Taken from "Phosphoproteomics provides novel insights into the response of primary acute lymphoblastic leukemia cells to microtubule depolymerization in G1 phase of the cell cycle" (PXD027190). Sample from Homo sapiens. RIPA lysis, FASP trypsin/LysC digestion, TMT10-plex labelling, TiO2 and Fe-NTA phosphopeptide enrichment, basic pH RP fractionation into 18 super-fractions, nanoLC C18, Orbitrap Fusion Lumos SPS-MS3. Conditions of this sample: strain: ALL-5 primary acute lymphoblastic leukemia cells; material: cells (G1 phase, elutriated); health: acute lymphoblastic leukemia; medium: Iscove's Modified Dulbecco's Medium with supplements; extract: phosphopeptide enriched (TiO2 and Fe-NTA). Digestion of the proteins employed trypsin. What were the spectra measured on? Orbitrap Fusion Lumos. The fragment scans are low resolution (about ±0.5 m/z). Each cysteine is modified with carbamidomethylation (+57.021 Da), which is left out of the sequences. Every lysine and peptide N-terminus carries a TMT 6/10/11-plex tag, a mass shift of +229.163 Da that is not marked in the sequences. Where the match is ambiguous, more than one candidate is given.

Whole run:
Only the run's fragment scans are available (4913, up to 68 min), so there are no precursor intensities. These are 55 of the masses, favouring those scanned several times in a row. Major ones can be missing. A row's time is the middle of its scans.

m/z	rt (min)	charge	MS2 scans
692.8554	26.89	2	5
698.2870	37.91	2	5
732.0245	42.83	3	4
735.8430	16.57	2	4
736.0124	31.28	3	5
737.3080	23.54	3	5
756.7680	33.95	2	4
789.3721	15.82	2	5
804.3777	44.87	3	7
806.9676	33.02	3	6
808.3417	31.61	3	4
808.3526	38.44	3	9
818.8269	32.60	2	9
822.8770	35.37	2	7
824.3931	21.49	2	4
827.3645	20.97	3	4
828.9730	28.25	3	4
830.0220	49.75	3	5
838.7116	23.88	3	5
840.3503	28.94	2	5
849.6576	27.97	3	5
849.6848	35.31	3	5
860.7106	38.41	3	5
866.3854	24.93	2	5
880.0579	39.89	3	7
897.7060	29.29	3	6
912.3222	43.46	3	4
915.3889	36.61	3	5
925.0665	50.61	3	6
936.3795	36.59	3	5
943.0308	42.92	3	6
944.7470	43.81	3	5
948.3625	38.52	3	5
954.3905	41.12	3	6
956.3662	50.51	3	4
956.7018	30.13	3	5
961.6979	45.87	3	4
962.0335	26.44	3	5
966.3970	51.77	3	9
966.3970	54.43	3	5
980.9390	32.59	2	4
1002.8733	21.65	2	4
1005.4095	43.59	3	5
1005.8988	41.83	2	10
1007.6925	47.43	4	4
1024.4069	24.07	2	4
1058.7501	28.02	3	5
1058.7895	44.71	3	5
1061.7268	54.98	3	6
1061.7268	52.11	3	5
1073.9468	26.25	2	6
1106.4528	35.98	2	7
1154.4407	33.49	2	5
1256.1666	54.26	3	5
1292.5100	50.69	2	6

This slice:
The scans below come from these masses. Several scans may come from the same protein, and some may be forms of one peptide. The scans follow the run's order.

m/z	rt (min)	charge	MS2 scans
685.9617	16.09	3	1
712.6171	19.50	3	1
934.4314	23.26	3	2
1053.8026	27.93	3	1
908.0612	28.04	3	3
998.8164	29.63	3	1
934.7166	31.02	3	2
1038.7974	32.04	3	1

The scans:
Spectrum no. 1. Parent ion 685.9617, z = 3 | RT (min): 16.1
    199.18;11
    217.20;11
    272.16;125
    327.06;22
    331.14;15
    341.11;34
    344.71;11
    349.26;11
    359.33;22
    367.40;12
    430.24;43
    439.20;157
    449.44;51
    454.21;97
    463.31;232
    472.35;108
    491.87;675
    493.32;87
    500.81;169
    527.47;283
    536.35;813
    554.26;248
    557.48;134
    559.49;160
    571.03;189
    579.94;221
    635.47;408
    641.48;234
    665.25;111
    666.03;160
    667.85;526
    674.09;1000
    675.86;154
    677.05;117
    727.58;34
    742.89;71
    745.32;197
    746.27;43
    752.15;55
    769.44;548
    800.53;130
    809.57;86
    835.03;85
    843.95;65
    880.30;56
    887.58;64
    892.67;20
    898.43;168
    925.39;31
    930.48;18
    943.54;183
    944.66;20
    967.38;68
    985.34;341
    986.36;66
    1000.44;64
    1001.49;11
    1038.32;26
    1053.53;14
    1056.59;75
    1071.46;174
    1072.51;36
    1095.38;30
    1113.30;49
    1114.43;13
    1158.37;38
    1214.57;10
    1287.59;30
Ranking:
1) EAEEGPTGASESQDS(ph)PR | almost certain, 99%
Interpreted peaks:
- b9++, 536.35
- b8-H2O++, 491.87
- y6+, 769.44
- b11-H2O++, 635.47
- y8+, 985.34
- b9-H2O++, 527.47
- y4+, 554.26
- b10++, 579.94
- b5+, 745.32
- b10-H2O++, 571.03
- b7+, 943.54
- b9+, 1071.46
- b8++, 500.81
- y7+, 898.43
- b3+, 559.49
- y3+, 439.20
- y13-H2O++, 675.86
- y10++, 557.48
- y2+, 272.16
- y5-NH3+, 665.25
- b7++, 472.35
- y8++, 493.32
- b14++, 809.57
- y9+, 1056.59
- b13-H2O++, 742.89
- y8-H2O+, 967.38
- y8+ isotope, 986.36
- b15-H3PO4++, 843.95
- y8-H3PO4+, 887.58
- b8+, 1000.44
- y7-H2O+, 880.30
- y10+, 1113.30
- b5+ isotope, 746.27
- b2+, 430.24
- b9+ isotope, 1072.51
- y3-H3PO4+, 341.11
- b7-H2O+, 925.39
- b11+, 1287.59
- y10-H2O+, 1095.38
- b1+, 359.33
- b7+ isotope, 944.66
- y10+ isotope, 1114.43
- b8+ isotope, 1001.49
- y11+, 1214.57

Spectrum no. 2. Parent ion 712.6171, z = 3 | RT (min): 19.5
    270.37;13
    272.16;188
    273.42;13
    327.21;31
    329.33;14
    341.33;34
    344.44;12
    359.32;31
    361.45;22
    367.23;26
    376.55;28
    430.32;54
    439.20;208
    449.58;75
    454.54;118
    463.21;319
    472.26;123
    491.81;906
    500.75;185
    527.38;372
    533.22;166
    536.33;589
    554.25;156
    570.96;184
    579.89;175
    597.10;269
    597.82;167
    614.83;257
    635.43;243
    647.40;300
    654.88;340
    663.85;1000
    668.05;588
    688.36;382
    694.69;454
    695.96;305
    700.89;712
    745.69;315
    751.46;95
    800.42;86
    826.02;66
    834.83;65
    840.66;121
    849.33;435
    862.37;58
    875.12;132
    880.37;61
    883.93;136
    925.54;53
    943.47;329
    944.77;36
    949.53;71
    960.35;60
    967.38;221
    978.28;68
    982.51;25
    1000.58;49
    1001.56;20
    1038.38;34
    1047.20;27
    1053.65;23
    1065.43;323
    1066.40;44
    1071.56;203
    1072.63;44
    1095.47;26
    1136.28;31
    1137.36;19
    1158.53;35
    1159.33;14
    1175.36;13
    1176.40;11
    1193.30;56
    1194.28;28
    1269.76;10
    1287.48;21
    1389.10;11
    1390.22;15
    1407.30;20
Compared with scan 1, the neutral mass is about 79.97 Da heavier. Shared peaks include scan 1's b8++, b9+, b9++, b10++, b11+, y2+, y3+ and y4+. Shifted by that mass, divided by the ion's charge: scan 1's y6+ to 849.33, y7+ to 978.28, y8+ to 1065.43, y8++ to 533.22, y9+ to 1136.28.
Ranking:
1) EAEEGPTGASES(ph)QDS(ph)PR | almost certain, 99%
Interpreted peaks:
- b8-H2O++, 491.81
- b9++, 536.33
- y6+, 849.33
- b4+, 688.36
- b9-H2O++, 527.38
- b7+, 943.47
- y8+, 1065.43
- y12-H3PO4++, 647.40
- y10++, 597.10
- b11-H2O++, 635.43
- y8-H3PO4+, 967.38
- y3+, 439.20
- b9+, 1071.56
- y2+, 272.16
- b8++, 500.75
- b10-H2O++, 570.96
- b10++, 579.89
- y8++, 533.22
- y4+, 554.25
- b15-H3PO4++, 883.93
- b7++, 472.26
- b14-H2O++ or y16-H3PO4++, 840.66
- y6-H3PO4+, 751.46
- b14-H3PO4++, 800.42
- y7+, 978.28
- y7-H3PO4+, 880.37
- y7-H2O+, 960.35
- y10+, 1193.30
- b2+, 430.32
- b7-H2O+, 925.54
- b8+, 1000.58
- y8+ isotope, 1066.40
- b9+ isotope, 1072.63
- b10+, 1158.53
- y9-H3PO4+, 1038.38
- y3-H3PO4+, 341.33
- y9+, 1136.28
- b1+, 359.32
- y10+ isotope, 1194.28
- y10-H3PO4+, 1095.47
- b8-H2O+, 982.51
- b11+, 1287.48
- b8+ isotope, 1001.56
- y9+ isotope, 1137.36
- b10+ isotope, 1159.33

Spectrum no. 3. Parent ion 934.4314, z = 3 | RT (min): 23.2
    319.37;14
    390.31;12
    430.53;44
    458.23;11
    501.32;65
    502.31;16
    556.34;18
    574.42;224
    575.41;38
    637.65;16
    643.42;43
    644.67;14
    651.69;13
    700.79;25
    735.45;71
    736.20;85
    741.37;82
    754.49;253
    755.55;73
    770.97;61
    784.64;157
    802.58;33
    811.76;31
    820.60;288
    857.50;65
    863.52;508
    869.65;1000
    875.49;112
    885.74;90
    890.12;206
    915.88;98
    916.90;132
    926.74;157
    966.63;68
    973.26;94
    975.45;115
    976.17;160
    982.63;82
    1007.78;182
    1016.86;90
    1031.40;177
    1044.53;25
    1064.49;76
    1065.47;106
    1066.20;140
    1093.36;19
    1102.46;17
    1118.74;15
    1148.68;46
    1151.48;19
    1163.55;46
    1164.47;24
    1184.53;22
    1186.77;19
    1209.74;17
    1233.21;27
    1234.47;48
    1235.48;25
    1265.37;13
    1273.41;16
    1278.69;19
Ranking:
1) AEAPSS(ph)PDVAPAGKEDS(ph)PSASGR | more likely than not, 75%
2) AEAPS(ph)SPDVAPAGKEDS(ph)PSASGR | less likely, 15%
3) AEAPSS(ph)PDVAPAGKEDSPS(ph)ASGR | less likely, 5%
Too few site-determining ions to place the modification firmly.
Interpreted peaks for the leading candidate:
- y15++, 869.65
- b6-H3PO4+, 754.49
- y6+, 574.42
- b16++, 1031.40
- y13++, 784.64
- y17-H3PO4++ or y16++, 926.74
- y17++, 975.45
- b17-H3PO4++ or b9-H3PO4+, 1065.47
- y12++, 736.20
- y7+, 741.37
- b8+, 1064.49
- b6-H3PO4+ isotope, 755.55
- b3+, 501.32
- y14-H3PO4++, 770.97
- b10+, 1234.47
- b9+, 1163.55
- b2+, 430.53
- y7-H3PO4+, 643.42
- y6+ isotope, 575.41
- b20-H2O++, 1233.21
- b10+ isotope, 1235.48
- b9+ isotope, 1164.47
- b3+ isotope, 502.31

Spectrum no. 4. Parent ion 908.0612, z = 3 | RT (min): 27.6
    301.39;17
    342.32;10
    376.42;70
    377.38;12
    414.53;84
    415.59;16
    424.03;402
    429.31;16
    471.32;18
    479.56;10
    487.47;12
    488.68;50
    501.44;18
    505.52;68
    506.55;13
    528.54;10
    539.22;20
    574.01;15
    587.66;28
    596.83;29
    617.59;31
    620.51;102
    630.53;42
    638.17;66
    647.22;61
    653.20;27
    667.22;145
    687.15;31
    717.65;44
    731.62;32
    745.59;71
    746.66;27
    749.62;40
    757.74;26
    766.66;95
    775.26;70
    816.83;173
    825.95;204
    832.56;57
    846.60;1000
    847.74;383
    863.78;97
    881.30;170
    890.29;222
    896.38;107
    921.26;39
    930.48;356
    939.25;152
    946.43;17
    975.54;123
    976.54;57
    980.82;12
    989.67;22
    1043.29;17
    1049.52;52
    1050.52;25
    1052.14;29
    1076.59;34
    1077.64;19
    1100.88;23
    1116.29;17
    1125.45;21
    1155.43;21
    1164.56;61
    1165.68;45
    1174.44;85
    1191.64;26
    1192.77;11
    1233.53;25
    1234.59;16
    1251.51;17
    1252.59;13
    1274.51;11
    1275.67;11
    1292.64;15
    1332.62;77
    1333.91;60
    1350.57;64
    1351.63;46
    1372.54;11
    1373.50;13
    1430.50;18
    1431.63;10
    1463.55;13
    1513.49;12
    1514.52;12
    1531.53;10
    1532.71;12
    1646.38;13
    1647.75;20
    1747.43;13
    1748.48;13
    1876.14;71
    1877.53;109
Ranking:
1) AISEDSGCDS(ph)VTDTEPEDEK | more likely than not, 65%
2) AISEDSGCDSVT(ph)DTEPEDEK | less likely, 30%
Too few site-determining ions to place the modification firmly.
Interpreted peaks for the leading candidate:
- y5+, 846.60
- y5++, 424.03
- y5+ isotope, 847.74
- b15-H3PO4++, 890.29
- b15++, 939.25
- b11-H3PO4++, 667.22
- y6+, 975.54
- y3+, 620.51
- b12++, 766.66
- b19++, 1174.44
- b2+, 414.53
- b11-H3PO4+, 1332.62
- b16-H3PO4+, 1876.14
- b5+, 745.59
- y1+, 376.42
- b13-H3PO4++, 775.26
- y2+, 505.52
- y9++, 647.22
- b9+, 1164.56
- b6+, 832.56
- y6+ isotope, 976.54
- b8+, 1049.52
- b9+ isotope, 1165.68
- b4+, 630.53
- y4+, 749.62
- y7+, 1076.59
- b10-H3PO4++, 617.59
- b17++, 1052.14
- b5+ isotope, 746.66
- y8+, 1191.64
- b8+ isotope, 1050.52
- b10-H3PO4+, 1233.53
- y15++, 989.67
- b19-H3PO4++, 1125.45
- y18++, 1155.43
- y7+ isotope, 1077.64
- b10-H3PO4+ isotope, 1234.59
- b2+ isotope, 415.59
- y2+ isotope, 506.55
- y1+ isotope, 377.38
- y8+ isotope, 1192.77

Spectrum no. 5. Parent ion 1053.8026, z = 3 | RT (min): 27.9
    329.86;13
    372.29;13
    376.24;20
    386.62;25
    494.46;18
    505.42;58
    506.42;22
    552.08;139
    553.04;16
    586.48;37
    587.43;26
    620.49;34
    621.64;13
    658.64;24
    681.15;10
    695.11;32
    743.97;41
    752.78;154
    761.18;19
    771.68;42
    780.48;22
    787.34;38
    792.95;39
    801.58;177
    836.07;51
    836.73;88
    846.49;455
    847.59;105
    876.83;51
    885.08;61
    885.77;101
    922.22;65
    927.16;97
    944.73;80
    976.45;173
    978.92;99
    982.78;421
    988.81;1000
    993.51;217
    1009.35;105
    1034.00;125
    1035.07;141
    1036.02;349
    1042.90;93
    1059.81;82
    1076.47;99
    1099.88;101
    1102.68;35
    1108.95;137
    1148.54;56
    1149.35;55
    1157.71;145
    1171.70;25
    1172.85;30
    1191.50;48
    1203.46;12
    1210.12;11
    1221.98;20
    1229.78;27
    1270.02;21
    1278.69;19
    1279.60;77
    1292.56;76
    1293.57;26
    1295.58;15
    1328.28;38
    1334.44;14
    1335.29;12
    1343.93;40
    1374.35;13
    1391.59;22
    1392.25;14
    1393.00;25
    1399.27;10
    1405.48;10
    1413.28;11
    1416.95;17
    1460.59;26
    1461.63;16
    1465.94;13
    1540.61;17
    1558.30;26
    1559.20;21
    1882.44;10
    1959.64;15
Ranking:
1) KAISEDS(ph)GCDS(ph)VTDTEPEDEK | highly likely, 95%
Interpreted peaks:
- y5+, 846.49
- b14-H3PO4++, 993.51
- b10++, 801.58
- b10-H3PO4++, 752.78
- b16++, 1157.71
- b6++, 552.08
- b16-H3PO4++, 1108.95
- y5+ isotope, 847.59
- b12-H3PO4++, 885.77
- y7+, 1076.47
- b14++, 1042.90
- y9+, 1292.56
- b11++, 885.08
- y2+, 505.42
- b16-H2O++, 1148.54
- b11-H3PO4++, 836.07
- y8+, 1191.50
- b3+, 771.68
- b9++, 743.97
- b20-H3PO4++, 1343.93
- b19++, 1328.28
- b7-H3PO4++, 586.48
- b6+, 1102.68
- y3+, 620.49
- b9-H3PO4++, 695.11
- y11-H3PO4+, 1460.59
- y9+ isotope, 1293.57
- b7-H3PO4+, 1171.70
- b2+, 658.64
- y2+ isotope, 506.42
- y10+, 1391.59
- y1+, 376.24
- b18-H3PO4++, 1221.98
- y11-H3PO4+ isotope, 1461.63
- y3+ isotope, 621.64

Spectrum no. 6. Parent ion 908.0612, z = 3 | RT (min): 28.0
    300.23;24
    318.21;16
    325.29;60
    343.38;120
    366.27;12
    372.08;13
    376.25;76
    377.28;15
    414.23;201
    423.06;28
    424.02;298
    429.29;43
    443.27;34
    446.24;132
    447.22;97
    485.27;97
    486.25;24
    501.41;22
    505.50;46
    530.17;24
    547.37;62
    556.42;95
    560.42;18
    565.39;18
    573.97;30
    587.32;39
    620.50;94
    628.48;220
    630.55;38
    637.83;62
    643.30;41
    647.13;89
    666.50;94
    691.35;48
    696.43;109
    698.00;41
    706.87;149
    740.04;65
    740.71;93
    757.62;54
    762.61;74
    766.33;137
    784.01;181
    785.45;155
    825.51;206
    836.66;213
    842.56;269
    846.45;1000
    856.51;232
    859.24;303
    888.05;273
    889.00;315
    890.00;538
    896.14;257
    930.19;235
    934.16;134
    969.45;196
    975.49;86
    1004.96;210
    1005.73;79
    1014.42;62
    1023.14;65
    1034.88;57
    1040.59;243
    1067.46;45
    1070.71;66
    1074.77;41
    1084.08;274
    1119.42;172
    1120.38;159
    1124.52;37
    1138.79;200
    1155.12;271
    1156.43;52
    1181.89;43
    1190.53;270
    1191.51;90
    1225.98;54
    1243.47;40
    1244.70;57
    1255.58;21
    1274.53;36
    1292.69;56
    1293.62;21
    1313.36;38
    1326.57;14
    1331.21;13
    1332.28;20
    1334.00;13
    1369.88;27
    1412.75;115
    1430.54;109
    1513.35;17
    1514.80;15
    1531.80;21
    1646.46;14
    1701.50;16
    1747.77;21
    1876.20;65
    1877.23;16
Against scan 5, this peptide measures about 437.22 Da lighter. Shared peaks include scan 5's y1+, y2+, y3+, y5+ and y9+. Moved by the same mass, divided by the ion's charge: scan 5's b11++ to 666.50 (b10++ here).
Ranking:
1) AISEDS(ph)GCDSVTDTEPEDEK | highly likely, 85%
2) AIS(ph)EDSGCDSVTDTEPEDEK | less likely, 10%
Too few site-determining ions to place the modification firmly.
Interpreted peaks for the leading candidate:
- y5+, 846.45
- b15-H3PO4++, 890.00
- y5++, 424.02
- y18++, 1155.12
- b14-H3PO4++, 825.51
- b2+, 414.23
- b7+, 969.45
- b11-H2O++, 706.87
- b12++, 766.33
- b11+, 1430.54
- y10++, 696.43
- b7++, 485.27
- b10++, 666.50
- y3+, 620.50
- y9++, 647.13
- y6+, 975.49
- y1+, 376.25
- y11++, 740.04
- y9+, 1292.69
- y2+, 505.50
- b4+, 630.55
- y9-H2O+, 1274.53
- b3+, 501.41
- b12+, 1531.80
- y9+ isotope, 1293.62
- b14+, 1747.77
- y1+ isotope, 377.28

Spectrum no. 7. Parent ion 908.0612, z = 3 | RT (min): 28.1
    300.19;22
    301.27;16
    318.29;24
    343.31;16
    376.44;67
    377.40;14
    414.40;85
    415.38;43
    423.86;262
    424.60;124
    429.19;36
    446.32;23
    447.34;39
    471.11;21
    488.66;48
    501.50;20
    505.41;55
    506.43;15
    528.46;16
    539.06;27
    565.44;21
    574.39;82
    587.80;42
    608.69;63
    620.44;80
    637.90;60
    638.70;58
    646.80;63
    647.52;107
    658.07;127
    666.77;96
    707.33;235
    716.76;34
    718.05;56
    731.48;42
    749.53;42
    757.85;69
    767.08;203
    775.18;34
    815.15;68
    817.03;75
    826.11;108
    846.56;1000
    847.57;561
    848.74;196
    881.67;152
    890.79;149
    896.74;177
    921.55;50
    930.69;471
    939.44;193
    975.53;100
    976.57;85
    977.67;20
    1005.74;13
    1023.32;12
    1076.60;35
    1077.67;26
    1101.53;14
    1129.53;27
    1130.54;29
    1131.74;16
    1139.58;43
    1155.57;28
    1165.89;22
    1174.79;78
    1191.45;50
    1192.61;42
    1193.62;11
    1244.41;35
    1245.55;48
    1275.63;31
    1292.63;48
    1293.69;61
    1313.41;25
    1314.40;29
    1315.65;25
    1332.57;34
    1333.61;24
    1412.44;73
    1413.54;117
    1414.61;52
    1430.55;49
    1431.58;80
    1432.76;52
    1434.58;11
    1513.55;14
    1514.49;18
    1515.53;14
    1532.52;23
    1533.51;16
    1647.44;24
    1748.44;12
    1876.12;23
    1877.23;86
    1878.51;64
Same precursor as scan 6 and at about the same time. The peaks in common include scan 6's b11+, y1+, y2+, y3+, y5+, y5++, y6+ and y9+.
Ranking:
1) AISEDS(ph)GCDSVTDTEPEDEK | more likely than not, 80%
2) AIS(ph)EDSGCDSVTDTEPEDEK | less likely, 20%
Too few site-determining ions to place the modification firmly.
Interpreted peaks for the leading candidate:
- y5+, 846.56
- y5+ isotope, 847.57
- y5++, 423.86
- y6+, 975.53
- b2+, 414.40
- y3+, 620.44
- y1+, 376.44
- y2+, 505.41
- b11+, 1430.55
- y9+, 1292.63
- y4+, 749.53
- y7+, 1076.60
- y9-NH3+, 1275.63
- b8+, 1129.53
- y7+ isotope, 1077.67
- b3+, 501.50
- y2+ isotope, 506.43
- y1+ isotope, 377.40

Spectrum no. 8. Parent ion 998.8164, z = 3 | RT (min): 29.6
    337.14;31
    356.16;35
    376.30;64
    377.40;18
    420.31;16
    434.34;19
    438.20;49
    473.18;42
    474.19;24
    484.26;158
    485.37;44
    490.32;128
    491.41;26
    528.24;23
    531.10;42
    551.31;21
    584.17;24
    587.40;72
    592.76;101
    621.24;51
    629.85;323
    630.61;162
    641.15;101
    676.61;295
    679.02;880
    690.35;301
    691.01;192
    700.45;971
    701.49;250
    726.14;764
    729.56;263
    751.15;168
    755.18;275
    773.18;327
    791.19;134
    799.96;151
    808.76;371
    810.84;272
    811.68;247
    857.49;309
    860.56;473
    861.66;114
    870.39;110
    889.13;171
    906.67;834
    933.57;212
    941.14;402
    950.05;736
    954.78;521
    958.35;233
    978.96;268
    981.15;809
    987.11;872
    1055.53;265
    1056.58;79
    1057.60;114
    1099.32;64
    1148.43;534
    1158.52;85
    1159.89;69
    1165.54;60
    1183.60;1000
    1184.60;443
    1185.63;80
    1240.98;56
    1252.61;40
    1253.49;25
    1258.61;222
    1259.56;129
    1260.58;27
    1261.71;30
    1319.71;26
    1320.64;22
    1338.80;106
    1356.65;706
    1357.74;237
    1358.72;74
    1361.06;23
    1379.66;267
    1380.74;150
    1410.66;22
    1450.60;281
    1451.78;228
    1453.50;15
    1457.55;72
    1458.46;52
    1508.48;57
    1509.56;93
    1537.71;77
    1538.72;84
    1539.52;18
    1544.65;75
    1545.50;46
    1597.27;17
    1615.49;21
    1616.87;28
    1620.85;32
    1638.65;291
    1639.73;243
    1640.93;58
Ranking:
1) AGDNIPEEQPVASTPTTVS(ph)DGENK | almost certain, 99%
Interpreted peaks:
- b9+, 1183.60
- b5+, 700.45
- y10++, 679.02
- y15++, 906.67
- b12++, 726.14
- y10+, 1356.65
- y19++, 1148.43
- y6-H3PO4+, 860.56
- b9+ isotope, 1184.60
- y13++, 808.76
- y12++, 773.18
- y10-H3PO4++, 629.85
- y15-H3PO4++ or y14++, 857.49
- y4+, 676.61
- b14+, 1638.65
- b12+, 1450.60
- b14-H2O++, 810.84
- b11+, 1379.66
- b8+, 1055.53
- y11++, 729.56
- b5+ isotope, 701.49
- b14+ isotope, 1639.73
- y10+ isotope, 1357.74
- y6+, 958.35
- b12+ isotope, 1451.78
- y10-H3PO4+, 1258.61
- b11+ isotope, 1380.74
- y5+, 791.19
- y2+, 490.32
- y7+, 1057.60
- y6-H3PO4+ isotope, 861.66
- y23-H2O++ or y10-H2O+, 1338.80
- y8+, 1158.52
- b13+ isotope, 1538.72
- b8+ isotope, 1056.58
- b13+, 1537.71
- y12+, 1544.65
- b4+, 587.40
- y11+, 1457.55
- y1+, 376.30
- b9-H2O+, 1165.54
- y11+ isotope, 1458.46
- y12+ isotope, 1545.50
- b3+, 473.18
- b14-H2O+, 1620.85
- y14-H3PO4+, 1616.87
- y2+ isotope, 491.41
- y1+ isotope, 377.40

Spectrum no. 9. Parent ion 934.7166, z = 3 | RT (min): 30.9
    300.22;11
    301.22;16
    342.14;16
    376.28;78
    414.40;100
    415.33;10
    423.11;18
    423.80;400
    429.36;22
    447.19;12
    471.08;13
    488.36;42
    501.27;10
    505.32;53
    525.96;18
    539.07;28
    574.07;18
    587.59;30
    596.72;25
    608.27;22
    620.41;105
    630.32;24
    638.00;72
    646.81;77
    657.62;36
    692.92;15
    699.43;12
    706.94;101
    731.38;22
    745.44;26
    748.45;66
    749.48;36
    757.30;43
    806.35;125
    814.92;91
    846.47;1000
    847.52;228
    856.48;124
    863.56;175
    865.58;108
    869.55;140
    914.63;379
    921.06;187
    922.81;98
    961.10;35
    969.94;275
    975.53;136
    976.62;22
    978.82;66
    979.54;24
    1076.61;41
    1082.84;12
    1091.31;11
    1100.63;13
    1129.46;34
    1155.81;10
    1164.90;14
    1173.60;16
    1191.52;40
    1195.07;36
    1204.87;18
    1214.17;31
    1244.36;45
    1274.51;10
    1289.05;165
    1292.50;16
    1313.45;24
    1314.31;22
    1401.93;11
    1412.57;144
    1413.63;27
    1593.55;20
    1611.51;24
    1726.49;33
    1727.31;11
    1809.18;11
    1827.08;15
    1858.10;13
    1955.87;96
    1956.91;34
Against scan 6, the neutral mass is about 79.97 Da heavier. The peaks in common include scan 6's b4+, y1+, y2+, y3+, y5+, y5++, y6+ and y9++. Moved by the same mass, divided by the ion's charge: that scan's b12+ to 1611.51, b12++ to 806.35, y18++ to 1195.07.
Ranking:
1) AISEDS(ph)GCDS(ph)VTDTEPEDEK | almost certain, 98%
Interpreted peaks:
- y5+, 846.47
- y5++, 423.80
- b14++, 914.63
- b15-H2O++, 969.94
- y5+ isotope, 847.52
- b13++, 863.56
- b11-H3PO4+, 1412.57
- y6+, 975.53
- b12++, 806.35
- b14-H3PO4++, 865.58
- y3+, 620.41
- b11-H3PO4++, 706.94
- b2+, 414.40
- b16-H3PO4+, 1955.87
- b13-H3PO4++, 814.92
- y1+, 376.28
- y9++, 646.81
- y2+, 505.32
- b9+, 1244.36
- b12-H3PO4++, 757.30
- y7+, 1076.61
- y8+, 1191.52
- y18++, 1195.07
- b8+, 1129.46
- b16-H3PO4+ isotope, 1956.91
- b19++, 1214.17
- b11-H3PO4+ isotope, 1413.63
- b5+, 745.44
- b4+, 630.32
- b12+, 1611.51
- b10-H3PO4+, 1313.45
- b10-H3PO4+ isotope, 1314.31
- y6+ isotope, 976.62
- b12-H2O+, 1593.55
- b1+, 301.22
- b2+ isotope, 415.33

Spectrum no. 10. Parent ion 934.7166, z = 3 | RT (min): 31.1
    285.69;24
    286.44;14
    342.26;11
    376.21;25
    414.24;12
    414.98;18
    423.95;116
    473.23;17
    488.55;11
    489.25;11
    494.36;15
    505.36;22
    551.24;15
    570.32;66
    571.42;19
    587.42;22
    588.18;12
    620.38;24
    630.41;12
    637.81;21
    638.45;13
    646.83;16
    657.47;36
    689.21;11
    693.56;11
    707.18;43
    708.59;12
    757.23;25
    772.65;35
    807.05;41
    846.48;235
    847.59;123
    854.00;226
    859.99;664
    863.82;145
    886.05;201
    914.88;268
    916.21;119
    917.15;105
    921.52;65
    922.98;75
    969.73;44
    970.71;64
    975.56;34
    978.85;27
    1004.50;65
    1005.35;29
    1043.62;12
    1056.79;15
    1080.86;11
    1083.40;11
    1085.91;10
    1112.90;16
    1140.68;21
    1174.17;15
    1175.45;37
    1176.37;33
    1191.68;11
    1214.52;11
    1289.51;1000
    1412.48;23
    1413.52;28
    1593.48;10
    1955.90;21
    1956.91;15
Same precursor as scan 9 and at about the same time. Recurring here: that scan's b13++, y1+, y2+, y3+, y5+, y5++ and y6+.
Ranking:
1) AISEDS(ph)GCDS(ph)VTDTEPEDEK | more likely than not, 70%
2) AIS(ph)EDSGCDS(ph)VTDTEPEDEK | less likely, 10%
Too few site-determining ions to place the modification firmly.
Interpreted peaks for the leading candidate:
- y5+, 846.48
- b13++, 863.82
- y5+ isotope, 847.59
- y5++, 423.95
- b11-H3PO4++, 707.18
- b10-H3PO4++, 657.47
- y6+, 975.56
- b12-H3PO4++, 757.23
- y1+, 376.21
- y3+, 620.38
- b11-H3PO4+, 1412.48
- y2+, 505.36
- b18-H2O++, 1140.68
- b16-H3PO4+, 1955.90

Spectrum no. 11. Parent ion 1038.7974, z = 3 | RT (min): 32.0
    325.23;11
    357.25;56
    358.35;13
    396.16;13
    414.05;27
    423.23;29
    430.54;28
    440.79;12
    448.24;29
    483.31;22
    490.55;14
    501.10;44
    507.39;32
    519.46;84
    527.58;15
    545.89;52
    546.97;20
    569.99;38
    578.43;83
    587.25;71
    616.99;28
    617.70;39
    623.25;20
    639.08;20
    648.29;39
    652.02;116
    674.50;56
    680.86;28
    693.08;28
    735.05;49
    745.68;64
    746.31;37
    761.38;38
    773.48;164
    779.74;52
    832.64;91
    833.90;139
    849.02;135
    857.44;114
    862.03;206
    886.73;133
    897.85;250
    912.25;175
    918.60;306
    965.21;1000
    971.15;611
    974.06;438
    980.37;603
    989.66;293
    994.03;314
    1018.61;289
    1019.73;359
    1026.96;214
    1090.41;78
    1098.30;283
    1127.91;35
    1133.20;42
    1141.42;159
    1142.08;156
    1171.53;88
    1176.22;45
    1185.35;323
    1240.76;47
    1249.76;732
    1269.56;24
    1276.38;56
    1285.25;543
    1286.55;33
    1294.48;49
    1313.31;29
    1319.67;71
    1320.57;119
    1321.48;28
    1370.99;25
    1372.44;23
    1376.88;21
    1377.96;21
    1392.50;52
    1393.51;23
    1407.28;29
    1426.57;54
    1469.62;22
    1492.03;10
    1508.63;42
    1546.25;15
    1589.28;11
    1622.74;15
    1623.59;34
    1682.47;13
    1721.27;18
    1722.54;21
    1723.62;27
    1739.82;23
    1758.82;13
Ranking:
1) DLSEVSETTESTDVKDSSEAS(ph)DSAS | about even, 45%
2) DLSEVSETTESTDVKDSSEASDSAS(ph) | less likely, 20%
3) DLSEVSETTESTDVKDSSEASDS(ph)AS | less likely, 15%
4) DLSEVSETTESTDVKDSS(ph)EASDSAS | less likely, 15%
Too few site-determining ions to place the modification firmly.
Interpreted peaks for the leading candidate:
- b19++, 1249.76
- b20++, 1285.25
- b18++, 1185.35
- b7+, 989.66
- b16++, 1098.30
- y15++, 897.85
- b14++, 862.03
- b5+, 773.48
- b17++, 1141.42
- y15-H3PO4++, 849.02
- a6+, 832.64
- y20++, 1171.53
- y6-H3PO4+, 519.46
- b8+, 1090.41
- b21-H3PO4++, 1319.67
- b4+, 674.50
- y11+, 1392.50
- y7-H3PO4+, 648.29
- b13+, 1623.59
- y5-H3PO4+, 448.24
- y11+ isotope, 1393.51
- b23++, 1469.62

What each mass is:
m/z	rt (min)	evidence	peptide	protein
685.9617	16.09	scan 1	EAEEGPTGASESQDS(ph)PR	SH3PXD2A
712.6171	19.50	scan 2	EAEEGPTGASES(ph)QDS(ph)PR	SH3PXD2A
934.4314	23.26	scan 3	AEAPSS(ph)PDVAPAGKEDS(ph)PSASGR (site uncertain)	PHRF1
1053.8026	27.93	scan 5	KAISEDS(ph)GCDS(ph)VTDTEPEDEK	PIK3AP1
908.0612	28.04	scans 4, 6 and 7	AISEDS(ph)GCDSVTDTEPEDEK (site uncertain)	PIK3AP1
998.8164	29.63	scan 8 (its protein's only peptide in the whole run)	AGDNIPEEQPVASTPTTVS(ph)DGENK	TMX2 (rests on one peptide)
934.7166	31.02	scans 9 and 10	AISEDS(ph)GCDS(ph)VTDTEPEDEK	PIK3AP1
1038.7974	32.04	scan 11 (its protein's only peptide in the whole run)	DLSEVSETTESTDVKDSSEAS(ph)DSAS (site uncertain)	NAA10 (rests on one peptide)

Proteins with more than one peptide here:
- Scans 4, 5, 6, 7 and 9: 2 peptides of Phosphoinositide 3-kinase adapter protein 1 (PIK3AP1, Q6ZUJ8). These scans cover residues 139-159 of its 805 residues. Scan 10 may belong here too.